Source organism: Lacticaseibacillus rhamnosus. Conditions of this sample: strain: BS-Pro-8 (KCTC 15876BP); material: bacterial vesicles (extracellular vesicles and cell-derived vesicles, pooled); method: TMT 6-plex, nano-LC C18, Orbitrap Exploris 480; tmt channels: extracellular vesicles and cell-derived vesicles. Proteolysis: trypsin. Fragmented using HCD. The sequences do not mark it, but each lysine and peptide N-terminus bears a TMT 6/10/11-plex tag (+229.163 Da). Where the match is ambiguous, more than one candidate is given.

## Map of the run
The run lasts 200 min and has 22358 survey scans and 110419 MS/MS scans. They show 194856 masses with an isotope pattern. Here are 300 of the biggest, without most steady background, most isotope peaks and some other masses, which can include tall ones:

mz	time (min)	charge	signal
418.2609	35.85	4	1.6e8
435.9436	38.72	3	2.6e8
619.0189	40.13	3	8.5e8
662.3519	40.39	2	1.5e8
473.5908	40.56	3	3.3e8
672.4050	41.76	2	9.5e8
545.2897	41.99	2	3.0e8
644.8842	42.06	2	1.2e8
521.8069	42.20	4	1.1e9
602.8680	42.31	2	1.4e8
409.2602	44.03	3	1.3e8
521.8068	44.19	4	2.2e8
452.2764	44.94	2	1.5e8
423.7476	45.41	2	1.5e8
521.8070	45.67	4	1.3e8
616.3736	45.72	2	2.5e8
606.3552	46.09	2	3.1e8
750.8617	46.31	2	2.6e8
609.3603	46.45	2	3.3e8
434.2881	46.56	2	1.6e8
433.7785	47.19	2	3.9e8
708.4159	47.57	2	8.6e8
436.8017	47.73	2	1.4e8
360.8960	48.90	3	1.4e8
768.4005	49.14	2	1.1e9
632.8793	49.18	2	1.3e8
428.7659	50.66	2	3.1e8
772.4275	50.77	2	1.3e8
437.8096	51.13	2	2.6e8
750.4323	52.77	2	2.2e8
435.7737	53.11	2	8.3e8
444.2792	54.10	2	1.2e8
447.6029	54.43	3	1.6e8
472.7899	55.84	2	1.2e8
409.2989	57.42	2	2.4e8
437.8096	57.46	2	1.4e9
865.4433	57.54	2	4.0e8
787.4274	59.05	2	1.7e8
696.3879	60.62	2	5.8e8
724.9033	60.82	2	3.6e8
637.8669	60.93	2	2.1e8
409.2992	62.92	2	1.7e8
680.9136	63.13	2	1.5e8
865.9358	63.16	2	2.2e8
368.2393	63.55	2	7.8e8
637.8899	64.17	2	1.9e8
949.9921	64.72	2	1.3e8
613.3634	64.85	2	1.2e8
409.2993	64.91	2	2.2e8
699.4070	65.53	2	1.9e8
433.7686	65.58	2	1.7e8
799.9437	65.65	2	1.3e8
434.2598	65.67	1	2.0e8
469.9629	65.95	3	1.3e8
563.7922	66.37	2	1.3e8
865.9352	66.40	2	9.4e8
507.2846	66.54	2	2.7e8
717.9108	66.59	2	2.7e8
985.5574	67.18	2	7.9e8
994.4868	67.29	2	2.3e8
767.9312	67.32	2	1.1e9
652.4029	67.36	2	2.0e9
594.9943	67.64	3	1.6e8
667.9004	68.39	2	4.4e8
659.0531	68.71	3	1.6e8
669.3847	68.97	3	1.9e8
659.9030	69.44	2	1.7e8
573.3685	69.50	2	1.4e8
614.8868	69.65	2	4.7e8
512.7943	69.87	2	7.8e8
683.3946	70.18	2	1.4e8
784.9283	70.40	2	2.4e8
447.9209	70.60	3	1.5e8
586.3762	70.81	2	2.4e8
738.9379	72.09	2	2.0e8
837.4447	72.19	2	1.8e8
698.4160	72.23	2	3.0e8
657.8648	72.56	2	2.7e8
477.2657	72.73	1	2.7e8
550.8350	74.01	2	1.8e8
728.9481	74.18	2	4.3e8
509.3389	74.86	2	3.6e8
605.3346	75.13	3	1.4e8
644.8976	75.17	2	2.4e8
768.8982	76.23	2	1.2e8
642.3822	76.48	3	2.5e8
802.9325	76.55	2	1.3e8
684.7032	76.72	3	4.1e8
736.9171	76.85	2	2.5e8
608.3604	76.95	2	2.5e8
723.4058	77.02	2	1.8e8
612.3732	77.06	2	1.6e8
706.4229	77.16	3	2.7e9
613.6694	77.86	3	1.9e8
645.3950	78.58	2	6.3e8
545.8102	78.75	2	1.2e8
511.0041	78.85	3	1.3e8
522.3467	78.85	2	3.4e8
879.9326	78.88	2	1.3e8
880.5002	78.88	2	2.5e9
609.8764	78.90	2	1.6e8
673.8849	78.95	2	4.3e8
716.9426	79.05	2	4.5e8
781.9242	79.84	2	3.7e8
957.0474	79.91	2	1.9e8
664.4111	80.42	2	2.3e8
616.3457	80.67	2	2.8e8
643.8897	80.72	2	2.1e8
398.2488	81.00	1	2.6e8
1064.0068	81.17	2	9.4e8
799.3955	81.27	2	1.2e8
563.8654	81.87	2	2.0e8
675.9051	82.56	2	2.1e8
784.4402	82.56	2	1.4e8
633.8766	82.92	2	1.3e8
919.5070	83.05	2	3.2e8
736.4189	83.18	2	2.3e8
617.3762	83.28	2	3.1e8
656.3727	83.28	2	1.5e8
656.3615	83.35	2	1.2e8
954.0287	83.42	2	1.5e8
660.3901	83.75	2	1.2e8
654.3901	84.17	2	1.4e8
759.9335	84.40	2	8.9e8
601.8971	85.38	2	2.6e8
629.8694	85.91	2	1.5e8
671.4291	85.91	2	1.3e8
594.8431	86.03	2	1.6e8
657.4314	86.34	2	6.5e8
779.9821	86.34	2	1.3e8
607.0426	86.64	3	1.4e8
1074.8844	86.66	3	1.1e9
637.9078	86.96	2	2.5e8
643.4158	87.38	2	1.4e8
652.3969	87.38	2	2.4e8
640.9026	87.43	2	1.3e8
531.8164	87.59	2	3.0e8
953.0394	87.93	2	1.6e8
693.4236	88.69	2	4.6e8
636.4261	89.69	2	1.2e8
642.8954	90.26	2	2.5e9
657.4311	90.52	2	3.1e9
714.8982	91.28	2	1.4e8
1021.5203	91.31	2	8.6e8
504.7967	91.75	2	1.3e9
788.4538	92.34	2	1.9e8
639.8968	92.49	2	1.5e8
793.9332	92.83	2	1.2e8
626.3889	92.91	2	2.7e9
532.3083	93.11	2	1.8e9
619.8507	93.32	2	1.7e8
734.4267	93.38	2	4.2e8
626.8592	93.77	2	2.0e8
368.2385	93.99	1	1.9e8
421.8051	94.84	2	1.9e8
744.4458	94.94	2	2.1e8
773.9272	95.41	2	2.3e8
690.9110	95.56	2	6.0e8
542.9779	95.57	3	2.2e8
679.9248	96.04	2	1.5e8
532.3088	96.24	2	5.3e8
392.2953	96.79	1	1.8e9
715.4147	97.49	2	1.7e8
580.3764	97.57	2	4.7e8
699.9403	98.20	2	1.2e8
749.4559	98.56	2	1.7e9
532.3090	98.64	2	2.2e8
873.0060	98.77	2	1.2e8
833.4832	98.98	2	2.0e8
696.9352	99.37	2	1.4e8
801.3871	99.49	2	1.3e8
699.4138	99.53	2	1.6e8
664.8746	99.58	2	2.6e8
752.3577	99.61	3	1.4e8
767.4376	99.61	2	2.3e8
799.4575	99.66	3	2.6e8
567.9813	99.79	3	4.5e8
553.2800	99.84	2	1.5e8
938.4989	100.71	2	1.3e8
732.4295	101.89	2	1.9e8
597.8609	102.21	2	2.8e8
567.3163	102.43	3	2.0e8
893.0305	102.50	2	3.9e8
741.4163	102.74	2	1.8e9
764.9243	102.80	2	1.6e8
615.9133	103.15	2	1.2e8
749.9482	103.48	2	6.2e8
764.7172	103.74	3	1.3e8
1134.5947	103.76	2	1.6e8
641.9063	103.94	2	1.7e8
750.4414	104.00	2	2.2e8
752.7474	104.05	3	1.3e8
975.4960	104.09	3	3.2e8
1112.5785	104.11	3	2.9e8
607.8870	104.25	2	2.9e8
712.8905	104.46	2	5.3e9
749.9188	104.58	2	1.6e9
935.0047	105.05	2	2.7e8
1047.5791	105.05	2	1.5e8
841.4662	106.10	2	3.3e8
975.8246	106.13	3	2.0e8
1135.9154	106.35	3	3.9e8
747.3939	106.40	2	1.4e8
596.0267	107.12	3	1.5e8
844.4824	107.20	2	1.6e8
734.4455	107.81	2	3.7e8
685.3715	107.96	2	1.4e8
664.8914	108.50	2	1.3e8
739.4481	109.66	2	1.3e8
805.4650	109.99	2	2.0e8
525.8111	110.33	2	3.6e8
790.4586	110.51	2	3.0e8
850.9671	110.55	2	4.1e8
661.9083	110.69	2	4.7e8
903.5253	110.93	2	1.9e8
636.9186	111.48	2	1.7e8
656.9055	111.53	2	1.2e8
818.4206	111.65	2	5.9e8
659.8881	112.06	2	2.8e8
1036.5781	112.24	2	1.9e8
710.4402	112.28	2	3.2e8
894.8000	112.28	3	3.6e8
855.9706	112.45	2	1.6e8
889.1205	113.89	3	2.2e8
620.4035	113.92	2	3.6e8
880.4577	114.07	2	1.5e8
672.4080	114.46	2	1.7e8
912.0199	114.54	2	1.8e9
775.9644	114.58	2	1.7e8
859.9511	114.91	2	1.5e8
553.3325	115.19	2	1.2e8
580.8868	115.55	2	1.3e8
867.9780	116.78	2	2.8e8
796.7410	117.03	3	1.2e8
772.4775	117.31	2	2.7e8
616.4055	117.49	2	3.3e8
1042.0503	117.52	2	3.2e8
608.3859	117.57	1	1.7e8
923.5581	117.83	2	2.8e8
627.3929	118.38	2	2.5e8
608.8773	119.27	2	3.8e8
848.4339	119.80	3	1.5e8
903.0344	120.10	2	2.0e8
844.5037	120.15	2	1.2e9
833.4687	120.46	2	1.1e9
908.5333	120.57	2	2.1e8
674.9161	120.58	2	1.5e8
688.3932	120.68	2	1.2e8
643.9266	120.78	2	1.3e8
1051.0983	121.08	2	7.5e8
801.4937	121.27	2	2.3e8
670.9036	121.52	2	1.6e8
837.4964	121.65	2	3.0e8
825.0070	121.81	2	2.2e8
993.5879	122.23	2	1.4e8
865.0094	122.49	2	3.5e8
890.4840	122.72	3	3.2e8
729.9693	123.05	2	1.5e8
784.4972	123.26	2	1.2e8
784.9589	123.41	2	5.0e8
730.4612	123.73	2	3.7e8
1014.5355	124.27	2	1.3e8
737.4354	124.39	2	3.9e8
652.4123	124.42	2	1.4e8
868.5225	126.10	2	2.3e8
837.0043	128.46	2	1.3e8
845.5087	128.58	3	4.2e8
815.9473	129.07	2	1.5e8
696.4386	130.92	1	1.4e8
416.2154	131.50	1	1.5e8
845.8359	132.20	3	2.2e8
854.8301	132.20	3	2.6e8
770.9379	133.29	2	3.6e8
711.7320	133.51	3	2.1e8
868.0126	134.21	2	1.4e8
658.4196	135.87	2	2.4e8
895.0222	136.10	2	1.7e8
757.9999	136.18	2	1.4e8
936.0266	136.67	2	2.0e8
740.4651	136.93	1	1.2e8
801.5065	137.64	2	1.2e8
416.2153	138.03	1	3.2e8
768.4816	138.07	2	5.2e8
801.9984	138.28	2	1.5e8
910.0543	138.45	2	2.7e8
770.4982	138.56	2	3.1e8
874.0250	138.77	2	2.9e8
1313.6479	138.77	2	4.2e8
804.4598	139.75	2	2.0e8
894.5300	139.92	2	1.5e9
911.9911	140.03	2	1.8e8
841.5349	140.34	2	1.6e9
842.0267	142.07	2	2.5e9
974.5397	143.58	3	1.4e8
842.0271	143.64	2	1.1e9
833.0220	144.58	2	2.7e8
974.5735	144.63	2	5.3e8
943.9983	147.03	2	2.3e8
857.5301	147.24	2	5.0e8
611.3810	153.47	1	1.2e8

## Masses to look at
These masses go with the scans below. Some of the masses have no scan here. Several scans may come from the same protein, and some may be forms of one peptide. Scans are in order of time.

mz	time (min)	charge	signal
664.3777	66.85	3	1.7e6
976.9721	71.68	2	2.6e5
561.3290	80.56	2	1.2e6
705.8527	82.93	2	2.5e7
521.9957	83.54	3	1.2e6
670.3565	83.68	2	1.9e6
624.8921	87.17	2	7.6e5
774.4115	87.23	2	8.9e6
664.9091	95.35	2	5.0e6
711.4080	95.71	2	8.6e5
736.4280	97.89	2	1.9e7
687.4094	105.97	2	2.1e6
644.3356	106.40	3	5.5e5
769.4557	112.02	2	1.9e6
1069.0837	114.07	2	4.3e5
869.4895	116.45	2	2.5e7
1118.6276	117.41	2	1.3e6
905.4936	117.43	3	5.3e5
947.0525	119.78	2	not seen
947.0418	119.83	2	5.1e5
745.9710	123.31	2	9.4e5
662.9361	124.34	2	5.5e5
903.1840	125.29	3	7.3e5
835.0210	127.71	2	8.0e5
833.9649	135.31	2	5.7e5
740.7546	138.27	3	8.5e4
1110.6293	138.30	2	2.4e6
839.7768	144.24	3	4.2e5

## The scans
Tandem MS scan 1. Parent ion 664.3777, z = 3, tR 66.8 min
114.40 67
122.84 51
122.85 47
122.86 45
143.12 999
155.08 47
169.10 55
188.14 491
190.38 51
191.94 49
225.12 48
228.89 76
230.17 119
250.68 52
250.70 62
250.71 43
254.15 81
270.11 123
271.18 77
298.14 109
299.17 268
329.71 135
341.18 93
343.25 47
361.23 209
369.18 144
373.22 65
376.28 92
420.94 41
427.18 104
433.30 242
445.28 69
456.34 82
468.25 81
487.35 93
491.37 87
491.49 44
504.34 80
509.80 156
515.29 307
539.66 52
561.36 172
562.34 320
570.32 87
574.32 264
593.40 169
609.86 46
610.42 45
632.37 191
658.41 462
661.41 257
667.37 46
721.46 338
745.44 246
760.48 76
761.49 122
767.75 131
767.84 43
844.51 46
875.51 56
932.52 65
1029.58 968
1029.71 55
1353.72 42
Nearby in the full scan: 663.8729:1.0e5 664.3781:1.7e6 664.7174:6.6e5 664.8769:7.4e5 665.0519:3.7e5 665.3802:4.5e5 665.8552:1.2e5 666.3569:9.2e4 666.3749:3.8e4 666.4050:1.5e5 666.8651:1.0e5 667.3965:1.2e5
Annotation: tag ion (230.17) | internal PAE (298.14) | y5²⁺ (329.71) | internal VSPG (341.18) | b1 (343.25) | b4²⁺ (361.23) | y6²⁺ (373.22) | y1 (376.28) | internal PAEE (427.18) | b6²⁺ (445.28) | b2 (456.34) | y3 (504.34) | b7²⁺ (509.80) | y4 (561.36) | b8²⁺ (574.32) | b3 (593.40) | y5 (658.41) | b10²⁺ (667.37) | b4 (721.46) | y6 (745.44) | y7 (844.51)
Peptide matches:
1. IIHQPAEEVSPGGAK [0.90]
Protein: Amidohydrolase (HWN39_05350, A0A7Y7UJK1)

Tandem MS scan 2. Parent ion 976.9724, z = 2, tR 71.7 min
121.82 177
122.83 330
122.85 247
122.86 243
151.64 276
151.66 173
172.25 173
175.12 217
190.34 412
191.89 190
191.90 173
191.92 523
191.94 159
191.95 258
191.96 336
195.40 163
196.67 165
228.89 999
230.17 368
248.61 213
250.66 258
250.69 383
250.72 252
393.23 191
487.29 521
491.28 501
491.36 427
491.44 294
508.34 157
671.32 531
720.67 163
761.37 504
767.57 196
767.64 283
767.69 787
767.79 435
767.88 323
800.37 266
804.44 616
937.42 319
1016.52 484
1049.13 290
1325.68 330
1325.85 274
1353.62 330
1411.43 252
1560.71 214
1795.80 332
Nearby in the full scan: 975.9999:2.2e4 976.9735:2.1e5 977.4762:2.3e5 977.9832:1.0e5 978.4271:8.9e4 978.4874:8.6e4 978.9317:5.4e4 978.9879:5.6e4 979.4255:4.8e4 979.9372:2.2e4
Annotation: y1 (175.12) | tag ion (230.17) | b1 (393.23) | b3 (671.32) | b4 (800.37) | y7 (804.44) | b5 (937.42) | y9 (1016.52) | y13 (1560.71)
Peptide matches:
1. YYDEHPDFVQPASR [0.90]
Protein: Methionine--tRNA ligase (metG, A0AAP8IYI5)

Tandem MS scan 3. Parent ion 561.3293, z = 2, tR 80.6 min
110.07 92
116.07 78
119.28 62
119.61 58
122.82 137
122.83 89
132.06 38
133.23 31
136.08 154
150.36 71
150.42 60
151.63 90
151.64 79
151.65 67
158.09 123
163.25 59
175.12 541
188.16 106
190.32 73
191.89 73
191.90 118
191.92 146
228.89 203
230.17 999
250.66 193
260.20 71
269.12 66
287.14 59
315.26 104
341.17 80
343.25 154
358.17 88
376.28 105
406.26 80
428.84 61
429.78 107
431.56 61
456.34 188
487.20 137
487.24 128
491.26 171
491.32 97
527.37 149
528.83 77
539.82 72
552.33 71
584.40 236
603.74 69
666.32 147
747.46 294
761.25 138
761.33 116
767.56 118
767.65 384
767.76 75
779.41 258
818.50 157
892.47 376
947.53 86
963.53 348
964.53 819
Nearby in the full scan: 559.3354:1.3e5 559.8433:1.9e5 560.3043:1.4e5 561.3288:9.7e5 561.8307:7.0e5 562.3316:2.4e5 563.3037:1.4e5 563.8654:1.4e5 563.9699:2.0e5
Annotation: imm Y (136.08) | y1-NH3 (158.09) | y1 (175.12) | tag ion (230.17) | y2-NH3 (287.14) | a1 (315.26) | b1 (343.25) | y3-NH3 (358.17) | b2 (456.34) | b3 (527.37) | prec-H2O²⁺ (552.33) | b4 (584.40) | y6 (666.32) | b5 (747.46) | y7 (779.41) | b6 (818.50) | b7 (947.53)
Peptide matches:
1. LLAGYAER [0.99]
Protein: Acyl-CoA thioesterase (CYJ91_08995, A0AAP8LVZ3)

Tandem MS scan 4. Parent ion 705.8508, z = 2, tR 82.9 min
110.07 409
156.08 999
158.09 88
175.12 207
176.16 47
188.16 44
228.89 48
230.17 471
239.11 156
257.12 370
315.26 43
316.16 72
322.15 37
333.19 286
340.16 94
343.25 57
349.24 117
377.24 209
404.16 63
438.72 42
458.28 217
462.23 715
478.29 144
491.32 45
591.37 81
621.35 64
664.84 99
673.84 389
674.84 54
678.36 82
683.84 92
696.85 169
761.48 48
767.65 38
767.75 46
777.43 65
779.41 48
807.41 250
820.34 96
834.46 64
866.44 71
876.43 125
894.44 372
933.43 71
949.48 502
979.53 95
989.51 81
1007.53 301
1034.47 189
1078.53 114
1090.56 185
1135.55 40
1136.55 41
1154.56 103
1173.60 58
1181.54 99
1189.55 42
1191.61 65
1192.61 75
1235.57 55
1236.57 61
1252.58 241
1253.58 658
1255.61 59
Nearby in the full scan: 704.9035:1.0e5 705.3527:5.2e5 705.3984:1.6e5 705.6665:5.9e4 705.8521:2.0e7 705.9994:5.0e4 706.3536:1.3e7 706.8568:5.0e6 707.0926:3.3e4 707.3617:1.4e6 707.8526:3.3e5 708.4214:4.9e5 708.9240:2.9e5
Annotation: y1-NH3 (158.09) | y1 (175.12) | tag ion (230.17) | y3-NH3 (316.16) | y3 (333.19) | a1 (349.24) | b1 (377.24) | y4 (462.23) | b2 (478.29) | b3 (591.37) | prec-H2O²⁺ (696.85) | b5 (777.43) | y8 (820.34) | b6 (834.46) | y9 (933.43) | b7 (949.48) | y10 (1034.47) | b8 (1078.53) | b9 (1135.55) | b9 isotope (1136.55)
Peptide matches:
1. FTLDAGDEGTR [0.90]
Protein: Methionine--tRNA ligase (metG, A0AAP8IYI5)

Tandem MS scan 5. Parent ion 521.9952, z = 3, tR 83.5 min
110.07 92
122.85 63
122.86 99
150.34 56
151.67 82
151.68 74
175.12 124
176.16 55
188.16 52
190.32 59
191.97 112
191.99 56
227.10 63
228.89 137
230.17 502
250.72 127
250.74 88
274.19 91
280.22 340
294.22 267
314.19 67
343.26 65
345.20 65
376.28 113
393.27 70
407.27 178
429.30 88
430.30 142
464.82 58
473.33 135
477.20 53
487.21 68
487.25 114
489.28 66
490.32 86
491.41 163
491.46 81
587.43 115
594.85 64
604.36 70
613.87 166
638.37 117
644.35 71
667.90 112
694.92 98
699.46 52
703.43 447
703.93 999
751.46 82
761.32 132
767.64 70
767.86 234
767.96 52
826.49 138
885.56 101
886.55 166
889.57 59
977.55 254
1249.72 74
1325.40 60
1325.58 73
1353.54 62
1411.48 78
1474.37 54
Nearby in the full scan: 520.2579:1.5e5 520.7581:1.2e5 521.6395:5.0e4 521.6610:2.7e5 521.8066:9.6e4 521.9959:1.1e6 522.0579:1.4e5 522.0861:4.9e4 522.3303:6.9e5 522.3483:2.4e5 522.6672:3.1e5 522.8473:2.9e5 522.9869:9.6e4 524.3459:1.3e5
Annotation: tag ion (230.17) | b1²⁺ (294.22) | y1 (376.28) | b3²⁺ (407.27) | y6²⁺ (489.28) | b1 (587.43) | b6²⁺ (594.85) | y3 (638.37) | y4 (751.46) | y6 (977.55)
Peptide matches:
1. KPEIDFK [0.35]
Protein: Methionine--tRNA ligase (metG, A0AAP8IYI5), if the peptide is right

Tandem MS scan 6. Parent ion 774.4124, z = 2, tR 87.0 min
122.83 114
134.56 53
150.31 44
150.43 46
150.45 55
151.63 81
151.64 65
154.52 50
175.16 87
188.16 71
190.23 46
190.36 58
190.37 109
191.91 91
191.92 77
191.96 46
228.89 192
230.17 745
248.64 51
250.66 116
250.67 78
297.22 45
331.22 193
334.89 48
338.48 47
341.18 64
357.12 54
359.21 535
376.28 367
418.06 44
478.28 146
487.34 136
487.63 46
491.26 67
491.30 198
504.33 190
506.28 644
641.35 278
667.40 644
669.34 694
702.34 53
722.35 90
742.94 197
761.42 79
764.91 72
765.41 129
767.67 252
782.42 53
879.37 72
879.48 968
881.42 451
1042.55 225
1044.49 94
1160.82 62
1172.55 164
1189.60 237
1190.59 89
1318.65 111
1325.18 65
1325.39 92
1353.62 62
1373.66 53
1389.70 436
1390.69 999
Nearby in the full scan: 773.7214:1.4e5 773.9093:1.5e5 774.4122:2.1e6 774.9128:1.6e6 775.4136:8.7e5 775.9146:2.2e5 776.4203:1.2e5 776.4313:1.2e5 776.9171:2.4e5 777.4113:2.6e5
Annotation: tag ion (230.17) | a1 (331.22) | b1 (359.21) | y1 (376.28) | a2 (478.28) | y2 (504.33) | b2 (506.28) | a3 (641.35) | y3 (667.40) | b3 (669.34) | prec-H2O²⁺ (765.41) | y4 (782.42) | y5 (879.48) | b5 (881.42) | y6 (1042.55) | b6 (1044.49) | b7 (1172.55) | y7 (1189.60)
Peptide matches:
1. EFYPDYQK [0.99]
Protein: Methionine--tRNA ligase (metG, A0AAP8IYI5)

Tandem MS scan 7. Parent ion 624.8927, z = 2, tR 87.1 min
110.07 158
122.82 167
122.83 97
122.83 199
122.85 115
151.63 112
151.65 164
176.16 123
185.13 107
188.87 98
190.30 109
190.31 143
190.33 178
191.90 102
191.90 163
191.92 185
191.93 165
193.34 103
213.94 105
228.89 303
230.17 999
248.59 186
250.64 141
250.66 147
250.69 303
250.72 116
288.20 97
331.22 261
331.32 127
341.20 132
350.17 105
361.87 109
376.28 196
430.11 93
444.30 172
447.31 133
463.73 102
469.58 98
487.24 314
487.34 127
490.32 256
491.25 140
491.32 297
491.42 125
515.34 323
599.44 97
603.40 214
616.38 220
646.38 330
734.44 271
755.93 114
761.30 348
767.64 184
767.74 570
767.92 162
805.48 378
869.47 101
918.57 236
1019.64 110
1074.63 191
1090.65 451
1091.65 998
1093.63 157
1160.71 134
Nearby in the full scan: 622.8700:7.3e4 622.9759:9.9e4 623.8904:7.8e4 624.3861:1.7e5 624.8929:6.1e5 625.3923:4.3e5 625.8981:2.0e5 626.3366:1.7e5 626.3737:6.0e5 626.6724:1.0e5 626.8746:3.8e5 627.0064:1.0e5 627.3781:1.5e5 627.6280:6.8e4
Annotation: tag ion (230.17) | b1 (331.22) | y1 (376.28) | b2 (444.30) | a3 (487.34) | y2 (490.32) | b3 (515.34) | y3 (603.40) | prec-NH3²⁺ (616.38) | b4 (646.38) | y4 (734.44) | y5 (805.48) | y6 (918.57)
Peptide matches:
1. TIAMINK [0.99]
Protein: Methionine--tRNA ligase (metG, A0AAP8IYI5)

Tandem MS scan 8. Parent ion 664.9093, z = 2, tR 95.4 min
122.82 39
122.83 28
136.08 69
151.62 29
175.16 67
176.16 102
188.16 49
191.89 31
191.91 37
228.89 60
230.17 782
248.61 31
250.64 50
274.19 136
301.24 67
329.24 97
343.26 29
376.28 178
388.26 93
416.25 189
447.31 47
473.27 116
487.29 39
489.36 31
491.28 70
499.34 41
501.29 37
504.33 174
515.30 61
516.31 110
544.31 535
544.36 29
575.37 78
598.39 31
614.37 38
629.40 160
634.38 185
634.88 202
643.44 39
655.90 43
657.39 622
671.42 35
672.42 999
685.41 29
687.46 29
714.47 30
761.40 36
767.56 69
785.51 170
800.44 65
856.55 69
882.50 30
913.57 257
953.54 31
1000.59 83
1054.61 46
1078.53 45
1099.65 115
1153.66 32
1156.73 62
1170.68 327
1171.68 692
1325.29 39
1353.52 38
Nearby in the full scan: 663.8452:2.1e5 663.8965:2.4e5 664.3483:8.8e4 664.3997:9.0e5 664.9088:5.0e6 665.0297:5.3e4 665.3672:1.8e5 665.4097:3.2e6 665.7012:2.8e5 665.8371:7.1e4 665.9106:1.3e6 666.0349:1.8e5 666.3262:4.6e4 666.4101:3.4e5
Annotation: tag ion (230.17) | y1 (376.28) | a1 (388.26) | b1 (416.25) | y2 (447.31) | b2 (473.27) | y3 (504.33) | a3 (516.31) | b3 (544.31) | y4 (575.37) | a4 (629.40) | prec-H2O²⁺ (655.90) | b4 (657.39) | y5 (672.42) | y6 (785.51) | y7 (856.55) | b7 (882.50) | y8 (913.57) | b8 (953.54)
Peptide matches:
1. WGALPAGAK [0.99]
Protein: Methionine--tRNA ligase (metG, A0AAP8IYI5)

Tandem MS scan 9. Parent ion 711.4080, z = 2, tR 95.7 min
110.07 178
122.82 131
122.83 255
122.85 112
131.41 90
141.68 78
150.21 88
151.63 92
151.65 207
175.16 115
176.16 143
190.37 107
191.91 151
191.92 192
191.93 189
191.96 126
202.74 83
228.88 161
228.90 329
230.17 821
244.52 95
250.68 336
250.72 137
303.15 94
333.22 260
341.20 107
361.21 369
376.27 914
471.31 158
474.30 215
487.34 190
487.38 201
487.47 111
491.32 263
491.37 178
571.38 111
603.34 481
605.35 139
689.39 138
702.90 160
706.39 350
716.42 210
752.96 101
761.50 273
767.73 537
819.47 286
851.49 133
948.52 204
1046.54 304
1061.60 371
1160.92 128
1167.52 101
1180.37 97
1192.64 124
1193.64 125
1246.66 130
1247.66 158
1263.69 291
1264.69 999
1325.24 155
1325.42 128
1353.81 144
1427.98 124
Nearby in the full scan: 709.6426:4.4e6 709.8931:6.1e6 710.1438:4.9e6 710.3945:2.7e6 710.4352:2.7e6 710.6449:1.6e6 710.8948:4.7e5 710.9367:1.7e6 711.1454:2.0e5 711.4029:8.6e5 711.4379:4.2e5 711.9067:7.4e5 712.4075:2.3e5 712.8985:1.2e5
Annotation: tag ion (230.17) | a1 (333.22) | b1 (361.21) | y1 (376.27) | b2 (474.30) | b3 (603.34) | y3 (605.35) | y4 (706.39) | b4 (716.42) | y5 (819.47) | y6 (948.52) | b7 (1046.54) | y7 (1061.60)
Peptide matches:
1. MLEITNDK [0.99]
Protein: Methionine--tRNA ligase (metG, A0AAP8IYI5)

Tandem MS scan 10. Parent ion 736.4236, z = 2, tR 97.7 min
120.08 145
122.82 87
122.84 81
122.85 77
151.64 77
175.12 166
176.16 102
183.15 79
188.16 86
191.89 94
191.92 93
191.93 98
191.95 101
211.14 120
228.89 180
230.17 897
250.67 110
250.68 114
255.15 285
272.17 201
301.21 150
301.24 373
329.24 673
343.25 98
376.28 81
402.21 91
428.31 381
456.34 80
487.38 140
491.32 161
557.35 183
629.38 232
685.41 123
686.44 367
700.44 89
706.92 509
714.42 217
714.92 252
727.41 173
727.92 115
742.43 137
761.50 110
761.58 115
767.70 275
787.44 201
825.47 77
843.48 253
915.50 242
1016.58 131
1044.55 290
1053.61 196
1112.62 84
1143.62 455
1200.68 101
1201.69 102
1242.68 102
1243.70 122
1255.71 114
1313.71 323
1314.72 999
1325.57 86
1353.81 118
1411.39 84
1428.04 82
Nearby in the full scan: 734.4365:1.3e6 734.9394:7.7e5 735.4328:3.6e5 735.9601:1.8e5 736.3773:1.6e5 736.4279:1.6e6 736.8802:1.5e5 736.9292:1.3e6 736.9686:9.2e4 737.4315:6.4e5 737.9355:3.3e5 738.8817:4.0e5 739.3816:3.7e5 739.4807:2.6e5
Annotation: imm F (120.08) | y1 (175.12) | internal PI-CO (183.15) | internal PI (211.14) | tag ion (230.17) | y2-NH3 (255.15) | y2 (272.17) | a1 (301.24) | b1 (329.24) | y3-NH3 (402.21) | b2 (428.31) | b3 (557.35) | y5 (629.38) | b4 (685.41) | b5 (742.43) | b6-H2O (825.47) | b6 (843.48) | y8 (915.50) | y9 (1044.55) | b8 (1053.61) | y10 (1143.62) | b9 (1200.68) | b9 isotope (1201.69)
Peptide matches:
1. VVEQGTPIFPR [0.90]
Protein: Methionine--tRNA ligase (metG, A0AAP8IYI5)

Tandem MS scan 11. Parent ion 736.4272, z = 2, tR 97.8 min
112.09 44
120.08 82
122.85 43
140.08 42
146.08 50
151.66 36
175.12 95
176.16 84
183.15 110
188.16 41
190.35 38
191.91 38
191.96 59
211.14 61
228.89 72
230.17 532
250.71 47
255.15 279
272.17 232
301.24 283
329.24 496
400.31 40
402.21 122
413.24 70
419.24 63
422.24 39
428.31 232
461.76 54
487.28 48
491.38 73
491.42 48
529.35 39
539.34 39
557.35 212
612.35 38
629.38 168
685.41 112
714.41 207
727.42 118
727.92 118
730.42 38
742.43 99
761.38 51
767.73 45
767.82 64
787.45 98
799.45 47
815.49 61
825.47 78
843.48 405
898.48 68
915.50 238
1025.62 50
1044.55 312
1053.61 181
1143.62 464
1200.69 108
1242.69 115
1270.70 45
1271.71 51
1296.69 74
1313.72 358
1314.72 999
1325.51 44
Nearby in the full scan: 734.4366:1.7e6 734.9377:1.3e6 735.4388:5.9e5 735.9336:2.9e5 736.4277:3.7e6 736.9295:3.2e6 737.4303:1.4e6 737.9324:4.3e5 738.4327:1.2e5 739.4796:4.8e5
The same precursor as scan 10 and at about the same time. Shared peaks include that scan's b8, b9, y1, y2, y5, y8, y9 and y10.
Annotation: imm R-NH3 (112.09) | imm F (120.08) | y1 (175.12) | internal PI-CO (183.15) | internal PI (211.14) | tag ion (230.17) | y2-NH3 (255.15) | y2 (272.17) | a1 (301.24) | b1 (329.24) | a2 (400.31) | y3-NH3 (402.21) | y3 (419.24) | b2 (428.31) | a3 (529.35) | b3-H2O (539.34) | b3 (557.35) | y5-NH3 (612.35) | y5 (629.38) | b4 (685.41) | prec-H2O²⁺ (727.42) | prec-NH3²⁺ (727.92) | y6 (730.42) | b5 (742.43) | y7 (787.45) | a6 (815.49) | b6-H2O (825.47) | b6 (843.48) | y8-NH3 (898.48) | y8 (915.50) | a8 (1025.62) | y9 (1044.55) | b8 (1053.61) | y10 (1143.62) | b9 (1200.69)
Peptide matches:
1. VVEQGTPIFPR [0.99]
Protein: Methionine--tRNA ligase (metG, A0AAP8IYI5)

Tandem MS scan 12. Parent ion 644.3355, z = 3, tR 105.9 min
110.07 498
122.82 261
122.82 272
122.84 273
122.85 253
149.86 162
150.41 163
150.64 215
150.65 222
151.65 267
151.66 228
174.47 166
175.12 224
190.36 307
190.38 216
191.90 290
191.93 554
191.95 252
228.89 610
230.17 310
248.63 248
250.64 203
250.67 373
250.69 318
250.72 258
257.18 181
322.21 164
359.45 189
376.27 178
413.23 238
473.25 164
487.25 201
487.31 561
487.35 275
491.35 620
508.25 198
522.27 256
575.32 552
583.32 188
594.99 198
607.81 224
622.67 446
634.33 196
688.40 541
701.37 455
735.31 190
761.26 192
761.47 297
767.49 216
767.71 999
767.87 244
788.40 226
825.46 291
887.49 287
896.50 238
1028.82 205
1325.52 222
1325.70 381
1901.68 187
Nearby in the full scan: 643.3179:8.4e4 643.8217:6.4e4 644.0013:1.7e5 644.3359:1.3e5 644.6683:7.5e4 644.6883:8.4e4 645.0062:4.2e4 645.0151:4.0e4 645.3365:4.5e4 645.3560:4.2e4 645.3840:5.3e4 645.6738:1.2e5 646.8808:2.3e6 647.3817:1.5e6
Annotation: imm H (110.07) | y1 (175.12) | tag ion (230.17) | y7²⁺ (413.23) | b2 (473.25) | y4-NH3 (487.25) | y9²⁺ (522.27) | y5 (575.32) | prec-CH4SO³⁺ (622.67) | y6 (688.40) | b4 (701.37) | b5 (788.40) | y7 (825.46) | y8 (896.50)
Peptide matches:
1. DQLDSVM(ox)AHLAESLR isolated at M+1 [0.99]
Protein: Methionine--tRNA ligase (metG, A0AAP8IYI5)

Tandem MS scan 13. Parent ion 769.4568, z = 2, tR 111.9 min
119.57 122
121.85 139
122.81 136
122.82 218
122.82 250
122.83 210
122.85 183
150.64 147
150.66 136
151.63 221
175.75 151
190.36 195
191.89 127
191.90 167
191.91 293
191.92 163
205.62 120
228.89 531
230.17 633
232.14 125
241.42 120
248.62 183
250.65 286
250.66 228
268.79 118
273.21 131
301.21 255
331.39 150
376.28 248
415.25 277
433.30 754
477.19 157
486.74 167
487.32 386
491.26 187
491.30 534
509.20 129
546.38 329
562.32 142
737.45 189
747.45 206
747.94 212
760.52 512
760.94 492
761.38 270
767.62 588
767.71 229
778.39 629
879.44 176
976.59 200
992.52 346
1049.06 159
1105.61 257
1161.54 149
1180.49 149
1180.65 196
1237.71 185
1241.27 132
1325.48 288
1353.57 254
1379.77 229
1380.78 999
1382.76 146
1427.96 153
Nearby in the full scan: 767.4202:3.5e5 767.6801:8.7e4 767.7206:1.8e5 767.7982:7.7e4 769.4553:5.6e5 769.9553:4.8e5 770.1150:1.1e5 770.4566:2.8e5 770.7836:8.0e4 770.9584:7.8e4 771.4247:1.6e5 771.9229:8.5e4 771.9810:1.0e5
Annotation: tag ion (230.17) | a1 (273.21) | b1 (301.21) | y1 (376.28) | b2 (415.25) | y2 (433.30) | y3 (546.38) | b3 (562.32) | y5 (760.52) | prec-NH3²⁺ (760.94) | b5 (778.39) | b6 (879.44) | y7 (976.59) | b7 (992.52) | b8 (1105.61) | y9 (1237.71)
Peptide matches:
1. ANFTDTIIGK [0.99]
Protein: Amidohydrolase (HWN39_05350, A0A7Y7UJK1)

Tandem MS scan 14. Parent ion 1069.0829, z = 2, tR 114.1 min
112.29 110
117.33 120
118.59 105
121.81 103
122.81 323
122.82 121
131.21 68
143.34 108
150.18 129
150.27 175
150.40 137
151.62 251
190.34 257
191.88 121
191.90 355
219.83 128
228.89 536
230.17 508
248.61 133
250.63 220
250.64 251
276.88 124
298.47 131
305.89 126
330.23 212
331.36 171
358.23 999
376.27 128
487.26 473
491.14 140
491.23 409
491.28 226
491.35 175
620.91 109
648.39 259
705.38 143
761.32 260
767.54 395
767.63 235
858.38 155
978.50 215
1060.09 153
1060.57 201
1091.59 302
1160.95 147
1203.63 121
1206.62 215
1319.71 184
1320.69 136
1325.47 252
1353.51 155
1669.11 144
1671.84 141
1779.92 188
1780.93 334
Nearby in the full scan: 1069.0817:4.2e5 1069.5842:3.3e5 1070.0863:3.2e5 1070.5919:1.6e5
Annotation: tag ion (230.17) | a1 (330.23) | b1 (358.23) | y1 (376.27) | y4 (648.39) | b4 (705.38) | y7 (978.50) | prec-NH3²⁺ (1060.57) | y8 (1091.59) | y9 (1206.62) | y10 (1319.71) | y14 (1779.92) | y14 isotope (1780.93)
Peptide matches:
1. QPYSIIDLSNESNAK [0.99]
Protein: Uncharacterized protein (E6L36_14330, A0AB74IFZ1)

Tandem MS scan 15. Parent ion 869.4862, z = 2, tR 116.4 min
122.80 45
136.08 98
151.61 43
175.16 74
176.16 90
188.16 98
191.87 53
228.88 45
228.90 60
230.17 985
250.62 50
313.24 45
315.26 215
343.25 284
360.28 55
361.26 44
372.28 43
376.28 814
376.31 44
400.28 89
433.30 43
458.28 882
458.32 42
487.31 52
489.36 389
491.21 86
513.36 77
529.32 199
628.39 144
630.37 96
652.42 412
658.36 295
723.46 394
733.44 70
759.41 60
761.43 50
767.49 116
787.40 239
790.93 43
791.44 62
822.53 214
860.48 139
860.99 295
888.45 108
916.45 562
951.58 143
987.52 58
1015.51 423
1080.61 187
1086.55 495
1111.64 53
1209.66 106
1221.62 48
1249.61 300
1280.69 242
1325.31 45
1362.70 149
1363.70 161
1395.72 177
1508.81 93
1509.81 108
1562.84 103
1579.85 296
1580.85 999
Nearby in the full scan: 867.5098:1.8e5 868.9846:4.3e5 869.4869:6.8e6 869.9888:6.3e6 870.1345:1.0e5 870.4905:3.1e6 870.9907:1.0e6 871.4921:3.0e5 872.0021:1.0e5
Annotation: imm Y (136.08) | tag ion (230.17) | a1 (315.26) | b1 (343.25) | y1 (376.28) | b2 (458.28) | y2 (489.36) | b3 (529.32) | a4 (630.37) | y3 (652.42) | b4 (658.36) | y4 (723.46) | a5 (759.41) | b5 (787.40) | y5 (822.53) | prec-H2O²⁺ (860.48) | a6 (888.45) | b6 (916.45) | y6 (951.58) | a7 (987.52) | b7 (1015.51) | y7 (1080.61) | b8 (1086.55) | y8 (1209.66) | a9 (1221.62) | b9 (1249.61) | y9 (1280.69) | b10 (1362.70) | b10 isotope (1363.70) | y10 (1395.72)
Peptide matches:
1. LDAEEEVAYIK [0.99]
Protein: Methionine--tRNA ligase (metG, A0AAP8IYI5)

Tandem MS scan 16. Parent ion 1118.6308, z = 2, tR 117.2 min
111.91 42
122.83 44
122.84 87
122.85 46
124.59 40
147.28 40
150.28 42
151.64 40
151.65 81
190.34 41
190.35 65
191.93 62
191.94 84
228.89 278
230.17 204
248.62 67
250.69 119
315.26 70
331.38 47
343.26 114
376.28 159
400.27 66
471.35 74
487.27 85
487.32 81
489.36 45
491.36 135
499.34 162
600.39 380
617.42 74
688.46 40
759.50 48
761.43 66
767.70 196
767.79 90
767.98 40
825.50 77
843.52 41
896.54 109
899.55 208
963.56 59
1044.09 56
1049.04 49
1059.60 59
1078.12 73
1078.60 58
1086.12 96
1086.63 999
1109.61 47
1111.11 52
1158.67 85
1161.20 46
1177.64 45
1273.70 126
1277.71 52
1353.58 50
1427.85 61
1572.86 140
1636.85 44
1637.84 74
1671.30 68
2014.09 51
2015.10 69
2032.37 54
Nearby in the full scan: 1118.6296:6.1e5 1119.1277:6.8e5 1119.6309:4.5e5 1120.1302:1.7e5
Annotation: tag ion (230.17) | a1 (315.26) | b1 (343.26) | y1 (376.28) | b2 (400.27) | a3 (471.35) | y2 (489.36) | b3 (499.34) | b4 (600.39) | y3 (617.42) | y4 (688.46) | y5 (759.50) | b6 (825.50) | b7 (896.54) | y7-CH4SO (899.55) | y7 (963.56) | b8 (1059.60) | prec-CH4SO²⁺ (1086.63) | prec-H2O²⁺ (1109.61) | b9 (1158.67) | y9 (1177.64) | b10 (1273.70) | y13-CH4SO (1572.86) | y13 (1636.85)
Peptide matches:
1. LGVTPQAYVDGM(ox)AAQIK [0.99]
Protein: Methionine--tRNA ligase (metG, A0AAP8IYI5)

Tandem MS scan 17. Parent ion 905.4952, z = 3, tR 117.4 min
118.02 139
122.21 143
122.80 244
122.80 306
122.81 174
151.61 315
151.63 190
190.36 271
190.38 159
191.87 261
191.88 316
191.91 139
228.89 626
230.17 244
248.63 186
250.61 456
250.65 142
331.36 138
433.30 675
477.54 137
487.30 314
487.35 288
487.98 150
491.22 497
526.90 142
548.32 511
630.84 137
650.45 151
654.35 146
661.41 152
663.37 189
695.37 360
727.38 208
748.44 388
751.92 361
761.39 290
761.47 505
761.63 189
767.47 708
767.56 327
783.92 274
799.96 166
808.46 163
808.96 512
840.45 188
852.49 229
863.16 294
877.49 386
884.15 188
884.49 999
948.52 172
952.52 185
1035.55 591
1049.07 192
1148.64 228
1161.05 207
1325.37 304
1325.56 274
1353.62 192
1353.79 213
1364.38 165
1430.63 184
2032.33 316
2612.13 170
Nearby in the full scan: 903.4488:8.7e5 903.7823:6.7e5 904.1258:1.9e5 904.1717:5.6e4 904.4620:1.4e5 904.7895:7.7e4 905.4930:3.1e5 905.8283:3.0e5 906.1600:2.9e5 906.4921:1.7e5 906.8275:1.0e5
Annotation: tag ion (230.17) | y2 (433.30) | y3 (548.32) | y4 (661.41) | b9²⁺ (727.38) | y5 (748.44) | b10²⁺ (783.92) | b11²⁺ (840.45) | y6 (877.49) | y7 (948.52) | y8 (1035.55) | y9 (1148.64)
Peptide matches:
1. LKGEM(ox)SEGM(ox)LLSAESLDGK [0.99]
Protein: Methionine--tRNA ligase (metG, A0AAP8IYI5)

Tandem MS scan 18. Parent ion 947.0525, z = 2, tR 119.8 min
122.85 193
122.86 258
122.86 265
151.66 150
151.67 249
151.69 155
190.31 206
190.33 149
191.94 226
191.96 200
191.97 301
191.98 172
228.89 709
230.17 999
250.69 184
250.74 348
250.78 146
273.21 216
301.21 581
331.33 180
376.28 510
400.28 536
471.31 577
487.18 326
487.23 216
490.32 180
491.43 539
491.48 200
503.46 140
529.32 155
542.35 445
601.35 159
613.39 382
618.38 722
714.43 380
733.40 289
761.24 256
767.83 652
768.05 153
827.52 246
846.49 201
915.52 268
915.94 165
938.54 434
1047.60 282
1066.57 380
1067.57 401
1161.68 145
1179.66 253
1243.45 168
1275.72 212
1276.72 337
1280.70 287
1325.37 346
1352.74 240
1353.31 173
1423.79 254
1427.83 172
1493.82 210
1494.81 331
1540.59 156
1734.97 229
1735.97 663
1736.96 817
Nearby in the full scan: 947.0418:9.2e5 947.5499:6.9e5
Annotation: tag ion (230.17) | a1 (273.21) | b1 (301.21) | y1 (376.28) | b2 (400.28) | b3 (471.31) | y2 (490.32) | b4 (542.35) | y3-NH3 (601.35) | b5 (613.39) | y3 (618.38) | b6 (714.43) | y4 (733.40) | b7 (827.52) | y5 (846.49) | prec-NH3²⁺ (938.54) | b9 (1047.60) | y7 (1066.57) | y7 isotope (1067.57) | y8 (1179.66) | b11 (1275.72) | y9 (1280.70) | y12 (1493.82) | y12 isotope (1494.81)
Peptide matches:
1. AVAAATLGYLDQNK [0.99]
Protein: Amidohydrolase (HWN39_05350, A0A7Y7UJK1)

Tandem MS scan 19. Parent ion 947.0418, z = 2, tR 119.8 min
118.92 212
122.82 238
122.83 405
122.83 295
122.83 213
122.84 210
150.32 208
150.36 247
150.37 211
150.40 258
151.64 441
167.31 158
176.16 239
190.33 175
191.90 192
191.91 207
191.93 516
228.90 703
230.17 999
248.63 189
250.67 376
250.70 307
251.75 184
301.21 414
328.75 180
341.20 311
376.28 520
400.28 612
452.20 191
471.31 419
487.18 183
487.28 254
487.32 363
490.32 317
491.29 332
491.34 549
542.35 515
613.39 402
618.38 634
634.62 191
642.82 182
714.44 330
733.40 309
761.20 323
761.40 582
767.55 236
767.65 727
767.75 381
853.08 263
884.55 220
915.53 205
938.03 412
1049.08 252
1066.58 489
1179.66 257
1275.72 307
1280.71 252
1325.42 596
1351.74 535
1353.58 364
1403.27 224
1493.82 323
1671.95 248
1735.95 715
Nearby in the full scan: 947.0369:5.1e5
The same precursor as scan 18 and at about the same time. Shared peaks include scan 18's y1, y2, y3, y4, y7, y8, y9 and y12.
Annotation: tag ion (230.17) | b1 (301.21) | y1 (376.28) | b2 (400.28) | b3 (471.31) | y2 (490.32) | b4 (542.35) | b5 (613.39) | y3 (618.38) | b6 (714.44) | y4 (733.40) | b8 (884.55) | y7 (1066.58) | y8 (1179.66) | b11 (1275.72) | y9 (1280.71) | y10 (1351.74) | y12 (1493.82)
Peptide matches:
1. AVAAATLGYLDQNK [0.90]
Protein: Amidohydrolase (HWN39_05350, A0A7Y7UJK1)

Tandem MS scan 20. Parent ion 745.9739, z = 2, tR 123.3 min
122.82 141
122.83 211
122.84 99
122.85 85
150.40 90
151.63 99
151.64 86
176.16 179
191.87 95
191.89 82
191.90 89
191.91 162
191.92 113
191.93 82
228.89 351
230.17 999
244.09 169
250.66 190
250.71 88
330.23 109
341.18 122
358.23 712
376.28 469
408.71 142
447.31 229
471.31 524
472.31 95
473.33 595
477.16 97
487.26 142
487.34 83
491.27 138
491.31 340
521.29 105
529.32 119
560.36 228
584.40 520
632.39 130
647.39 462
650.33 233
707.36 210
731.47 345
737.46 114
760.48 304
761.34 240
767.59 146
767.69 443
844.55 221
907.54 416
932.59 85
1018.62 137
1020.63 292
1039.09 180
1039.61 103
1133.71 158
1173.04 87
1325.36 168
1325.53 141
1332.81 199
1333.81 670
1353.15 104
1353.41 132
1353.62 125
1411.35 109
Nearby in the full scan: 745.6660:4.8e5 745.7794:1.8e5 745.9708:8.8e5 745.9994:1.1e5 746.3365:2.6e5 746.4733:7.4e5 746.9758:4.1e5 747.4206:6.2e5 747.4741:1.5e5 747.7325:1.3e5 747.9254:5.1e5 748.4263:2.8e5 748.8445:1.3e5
Annotation: tag ion (230.17) | a1 (330.23) | b1 (358.23) | y1 (376.28) | b2 (471.31) | y2 (473.33) | y3 (560.36) | b3 (584.40) | y4 (647.39) | b4 (731.47) | prec-NH3²⁺ (737.46) | y5 (760.48) | b5 (844.55) | y6 (907.54) | b7 (1018.62) | y7 (1020.63) | y8 (1133.71)
Peptide matches:
1. QILFLSSPK [0.99]
Protein: Uncharacterized protein (E6L36_14330, A0AB74IFZ1)

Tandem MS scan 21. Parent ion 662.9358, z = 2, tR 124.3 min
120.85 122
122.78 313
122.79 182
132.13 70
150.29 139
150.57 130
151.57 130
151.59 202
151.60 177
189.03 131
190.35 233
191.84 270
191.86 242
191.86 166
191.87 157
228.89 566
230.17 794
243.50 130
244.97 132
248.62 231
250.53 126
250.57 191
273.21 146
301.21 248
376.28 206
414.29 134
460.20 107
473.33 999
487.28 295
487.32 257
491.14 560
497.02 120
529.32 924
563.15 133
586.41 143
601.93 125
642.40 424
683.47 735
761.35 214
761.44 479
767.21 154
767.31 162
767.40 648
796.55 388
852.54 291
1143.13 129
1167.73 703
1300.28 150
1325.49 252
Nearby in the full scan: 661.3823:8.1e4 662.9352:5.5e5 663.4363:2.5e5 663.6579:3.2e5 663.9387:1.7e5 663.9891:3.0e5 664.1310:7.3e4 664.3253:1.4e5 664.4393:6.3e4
Annotation: tag ion (230.17) | a1 (273.21) | b1 (301.21) | y1 (376.28) | b2 (414.29) | y2 (473.33) | b3 (529.32) | y3 (586.41) | b4 (642.40) | y4 (683.47) | y5 (796.55) | b6 (852.54)
Peptide matches:
1. ALDLPLPK [0.99]
Protein: Methionine--tRNA ligase (metG, A0AAP8IYI5)

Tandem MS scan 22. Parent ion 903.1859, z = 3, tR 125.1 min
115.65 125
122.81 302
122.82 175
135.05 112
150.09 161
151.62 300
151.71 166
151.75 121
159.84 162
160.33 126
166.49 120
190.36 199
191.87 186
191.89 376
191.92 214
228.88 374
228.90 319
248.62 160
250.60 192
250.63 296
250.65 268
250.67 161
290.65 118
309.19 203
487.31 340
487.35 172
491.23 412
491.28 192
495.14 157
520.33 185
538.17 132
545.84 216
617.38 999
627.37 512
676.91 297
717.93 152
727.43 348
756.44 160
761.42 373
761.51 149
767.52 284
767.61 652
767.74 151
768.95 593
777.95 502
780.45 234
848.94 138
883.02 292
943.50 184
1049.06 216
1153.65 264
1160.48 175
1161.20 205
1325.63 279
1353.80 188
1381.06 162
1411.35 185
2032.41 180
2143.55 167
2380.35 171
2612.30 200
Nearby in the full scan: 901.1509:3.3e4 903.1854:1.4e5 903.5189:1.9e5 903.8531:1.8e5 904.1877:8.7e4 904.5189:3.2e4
Annotation: y4²⁺ (309.19) | y3 (520.33) | b6²⁺ (545.84) | y4 (617.38) | b7²⁺ (627.37) | b8²⁺ (676.91) | b9²⁺ (727.43) | b10-H2O²⁺ (768.95) | b10²⁺ (777.95) | y5 (780.45) | b12²⁺ (883.02) | y6 (943.50) | y8 (1153.65)
Peptide matches:
1. ASKPTFYVTTPIYYPSGK [0.99]
Protein: Methionine--tRNA ligase (metG, A0AAP8IYI5)

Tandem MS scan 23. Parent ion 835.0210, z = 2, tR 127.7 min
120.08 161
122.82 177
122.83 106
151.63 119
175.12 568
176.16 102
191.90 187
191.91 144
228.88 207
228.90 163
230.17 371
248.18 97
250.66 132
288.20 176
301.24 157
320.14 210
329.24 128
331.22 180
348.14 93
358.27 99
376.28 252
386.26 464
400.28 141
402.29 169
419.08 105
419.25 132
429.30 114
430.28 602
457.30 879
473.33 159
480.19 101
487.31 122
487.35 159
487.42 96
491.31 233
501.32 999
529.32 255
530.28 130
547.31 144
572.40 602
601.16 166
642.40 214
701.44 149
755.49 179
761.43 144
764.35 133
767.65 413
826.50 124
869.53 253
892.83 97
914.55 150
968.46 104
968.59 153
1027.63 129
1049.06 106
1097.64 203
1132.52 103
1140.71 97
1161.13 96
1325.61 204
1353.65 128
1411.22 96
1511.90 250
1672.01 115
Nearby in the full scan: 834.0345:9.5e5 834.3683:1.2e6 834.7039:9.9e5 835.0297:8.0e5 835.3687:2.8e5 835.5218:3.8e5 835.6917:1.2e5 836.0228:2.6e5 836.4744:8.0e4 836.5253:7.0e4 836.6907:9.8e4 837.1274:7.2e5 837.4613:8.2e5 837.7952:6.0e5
Annotation: tag ion (230.17) | a1 (301.24) | b1 (329.24) | y1-H2O (358.27) | y1 (376.28) | b2 (400.28) | a3 (501.32) | b3 (529.32) | y3 (572.40) | b4 (642.40) | y4 (701.44) | b5 (755.49) | prec-NH3²⁺ (826.50) | b6 (869.53) | y6 (914.55) | b7 (968.59) | y7 (1027.63) | b8 (1097.64)
Peptide matches:
1. VAEILNVEPVK [0.99]
Protein: Methionine--tRNA ligase (metG, A0AAP8IYI5)

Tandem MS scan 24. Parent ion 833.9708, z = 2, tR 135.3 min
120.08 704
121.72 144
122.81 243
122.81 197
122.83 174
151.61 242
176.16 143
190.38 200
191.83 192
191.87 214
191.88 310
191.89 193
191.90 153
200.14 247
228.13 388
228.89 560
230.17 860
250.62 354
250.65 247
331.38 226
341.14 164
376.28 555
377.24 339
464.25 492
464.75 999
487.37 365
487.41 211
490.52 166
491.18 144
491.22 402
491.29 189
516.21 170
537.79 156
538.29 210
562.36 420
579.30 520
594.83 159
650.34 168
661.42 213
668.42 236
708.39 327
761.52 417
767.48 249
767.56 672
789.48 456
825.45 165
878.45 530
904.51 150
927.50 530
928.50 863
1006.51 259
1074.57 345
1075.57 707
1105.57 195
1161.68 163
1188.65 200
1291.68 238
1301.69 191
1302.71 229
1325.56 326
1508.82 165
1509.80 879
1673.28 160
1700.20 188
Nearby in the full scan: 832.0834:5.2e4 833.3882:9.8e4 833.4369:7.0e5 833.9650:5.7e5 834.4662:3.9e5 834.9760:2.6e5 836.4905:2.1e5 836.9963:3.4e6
Annotation: imm F (120.08) | tag ion (230.17) | y1 (376.28) | b1 (377.24) | y2 (562.36) | b3 (579.30) | b4 (650.34) | y3 (661.42) | y4 (789.48) | prec-NH3²⁺ (825.45) | b6 (878.45) | y5 (904.51) | b7 (1006.51) | b8 (1105.57)
Peptide matches:
1. FSDALDQVWK [0.90]
Protein: Methionine--tRNA ligase (metG, A0AAP8IYI5)

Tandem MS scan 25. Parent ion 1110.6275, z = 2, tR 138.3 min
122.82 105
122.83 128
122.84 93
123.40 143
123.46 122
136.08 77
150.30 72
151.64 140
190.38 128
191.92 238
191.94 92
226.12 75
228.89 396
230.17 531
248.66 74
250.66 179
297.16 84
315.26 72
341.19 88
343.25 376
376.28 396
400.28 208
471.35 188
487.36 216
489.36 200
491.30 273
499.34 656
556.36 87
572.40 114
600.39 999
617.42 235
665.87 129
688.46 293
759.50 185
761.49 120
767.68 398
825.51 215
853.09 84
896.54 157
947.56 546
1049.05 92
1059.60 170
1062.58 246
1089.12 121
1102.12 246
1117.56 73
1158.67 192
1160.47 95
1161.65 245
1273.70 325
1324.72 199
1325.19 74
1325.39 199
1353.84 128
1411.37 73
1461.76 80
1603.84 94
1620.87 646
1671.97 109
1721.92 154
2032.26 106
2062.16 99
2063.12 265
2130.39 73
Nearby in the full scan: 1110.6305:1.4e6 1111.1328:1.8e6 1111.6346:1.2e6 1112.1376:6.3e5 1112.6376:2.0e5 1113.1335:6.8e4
Against scan 16, the neutral mass is about 16.01 Da lighter. The peaks in common include scan 16's b8, b9, b10, y1, y2, y3, y4 and y5. Shifted by that mass: that scan's y7 to 947.56, y9 to 1161.65, y13 to 1620.87.
Annotation: imm Y (136.08) | internal PQ (226.12) | tag ion (230.17) | internal PQA (297.16) | a1 (315.26) | b1 (343.25) | y1 (376.28) | b2 (400.28) | a3 (471.35) | y2 (489.36) | b3 (499.34) | a4 (572.40) | b4 (600.39) | y3 (617.42) | y4 (688.46) | y5 (759.50) | b6 (825.51) | b7 (896.54) | y7 (947.56) | b8 (1059.60) | y8 (1062.58) | prec-NH3²⁺ (1102.12) | b9 (1158.67) | y9 (1161.65) | b10 (1273.70) | y10 (1324.72) | b12 (1461.76) | b14 (1603.84) | y13 (1620.87) | y14 (1721.92)
Peptide matches:
1. LGVTPQAYVDGMAAQIK [0.99]
Protein: Methionine--tRNA ligase (metG, A0AAP8IYI5)

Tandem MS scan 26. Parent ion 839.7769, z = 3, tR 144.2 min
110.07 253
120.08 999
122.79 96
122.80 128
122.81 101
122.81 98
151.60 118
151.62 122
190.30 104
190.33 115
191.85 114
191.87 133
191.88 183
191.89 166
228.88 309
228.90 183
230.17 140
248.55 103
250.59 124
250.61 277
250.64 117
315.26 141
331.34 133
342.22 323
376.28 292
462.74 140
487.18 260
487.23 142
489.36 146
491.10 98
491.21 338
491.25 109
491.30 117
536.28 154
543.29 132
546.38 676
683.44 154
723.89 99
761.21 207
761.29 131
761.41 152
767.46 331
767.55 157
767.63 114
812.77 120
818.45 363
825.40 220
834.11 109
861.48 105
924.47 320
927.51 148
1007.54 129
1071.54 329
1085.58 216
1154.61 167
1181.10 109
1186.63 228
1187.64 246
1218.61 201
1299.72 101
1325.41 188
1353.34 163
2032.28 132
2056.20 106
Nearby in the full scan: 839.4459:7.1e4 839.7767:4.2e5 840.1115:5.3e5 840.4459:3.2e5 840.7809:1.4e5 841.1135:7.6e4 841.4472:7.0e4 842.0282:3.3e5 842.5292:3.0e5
Annotation: imm H (110.07) | imm F (120.08) | tag ion (230.17) | a1 (315.26) | y4²⁺ (342.22) | y1 (376.28) | y2 (489.36) | y8²⁺ (543.29) | y3 (546.38) | y4 (683.44) | y11²⁺ (723.89) | b5-CH4SO (761.41) | prec-CH4SO³⁺ (818.45) | b5 (825.40) | b6 (924.47) | y6 (927.51) | b7-CH4SO (1007.54) | b7 (1071.54) | y8 (1085.58) | b8-CH4SO (1154.61) | y9 (1186.63) | b8 (1218.61) | y10 (1299.72)
Peptide matches:
1. LM(ox)GYDVFFLTGTDEHGLK [0.99]
Protein: Methionine--tRNA ligase (metG, A0AAP8IYI5)

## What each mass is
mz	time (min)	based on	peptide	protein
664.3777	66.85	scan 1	IIHQPAEEVSPGGAK	Amidohydrolase (A0A7Y7UJK1)
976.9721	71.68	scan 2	YYDEHPDFVQPASR	metG
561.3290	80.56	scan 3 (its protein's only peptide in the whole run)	LLAGYAER	Acyl-CoA thioesterase (A0AAP8LVZ3) (rests on one peptide)
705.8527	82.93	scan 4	FTLDAGDEGTR	metG
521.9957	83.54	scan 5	KPEIDFK (only a guess)	metG, if the peptide is right
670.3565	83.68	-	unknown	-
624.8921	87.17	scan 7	TIAMINK	metG
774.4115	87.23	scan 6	EFYPDYQK	metG
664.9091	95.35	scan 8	WGALPAGAK	metG
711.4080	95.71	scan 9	MLEITNDK	metG
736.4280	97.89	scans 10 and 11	VVEQGTPIFPR	metG
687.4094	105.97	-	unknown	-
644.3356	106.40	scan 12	DQLDSVM(ox)AHLAESLR isolated at M+1	metG
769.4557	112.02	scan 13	ANFTDTIIGK	Amidohydrolase (A0A7Y7UJK1)
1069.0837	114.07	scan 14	QPYSIIDLSNESNAK	Uncharacterized protein (A0AB74IFZ1)
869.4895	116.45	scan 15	LDAEEEVAYIK	metG
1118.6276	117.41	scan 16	LGVTPQAYVDGM(ox)AAQIK	metG
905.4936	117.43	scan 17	LKGEM(ox)SEGM(ox)LLSAESLDGK	metG
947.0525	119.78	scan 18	AVAAATLGYLDQNK	Amidohydrolase (A0A7Y7UJK1)
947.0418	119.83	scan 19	AVAAATLGYLDQNK	Amidohydrolase (A0A7Y7UJK1)
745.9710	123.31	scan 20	QILFLSSPK	Uncharacterized protein (A0AB74IFZ1)
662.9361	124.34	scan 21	ALDLPLPK	metG
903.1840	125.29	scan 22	ASKPTFYVTTPIYYPSGK	metG
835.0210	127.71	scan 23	VAEILNVEPVK	metG
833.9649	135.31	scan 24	FSDALDQVWK	metG
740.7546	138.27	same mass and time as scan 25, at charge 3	LGVTPQAYVDGMAAQIK	metG
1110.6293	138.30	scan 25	LGVTPQAYVDGMAAQIK	metG
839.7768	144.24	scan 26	LM(ox)GYDVFFLTGTDEHGLK	metG

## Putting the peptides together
- Scans 1, 13, 18 and 19: 3 peptides of Amidohydrolase (HWN39_05350, A0A7Y7UJK1). These scans cover residues 134-148, 188-197 and 383-396 of its 404 residues.
- Scans 2, 4, 6, 7, 8, 9, 10, 11, 12, 15, 16, 17, 21, 22, 23, 24, 25 and 26: 16 peptides of Methionine--tRNA ligase (metG, A0AAP8IYI5). These scans cover residues 2-19, 40-57, 65-81, 86-93, 185-198, 288-295, 372-378, 418-427, 452-466, 501-531, 564-574, 582-592, 600-607 and 624-642 of its 660 residues. Scan 5 may belong here too.
- Scans 14 and 20: 2 peptides of Uncharacterized protein (E6L36_14330, A0AB74IFZ1). These scans cover residues 97-105 and 202-216 of its 244 residues.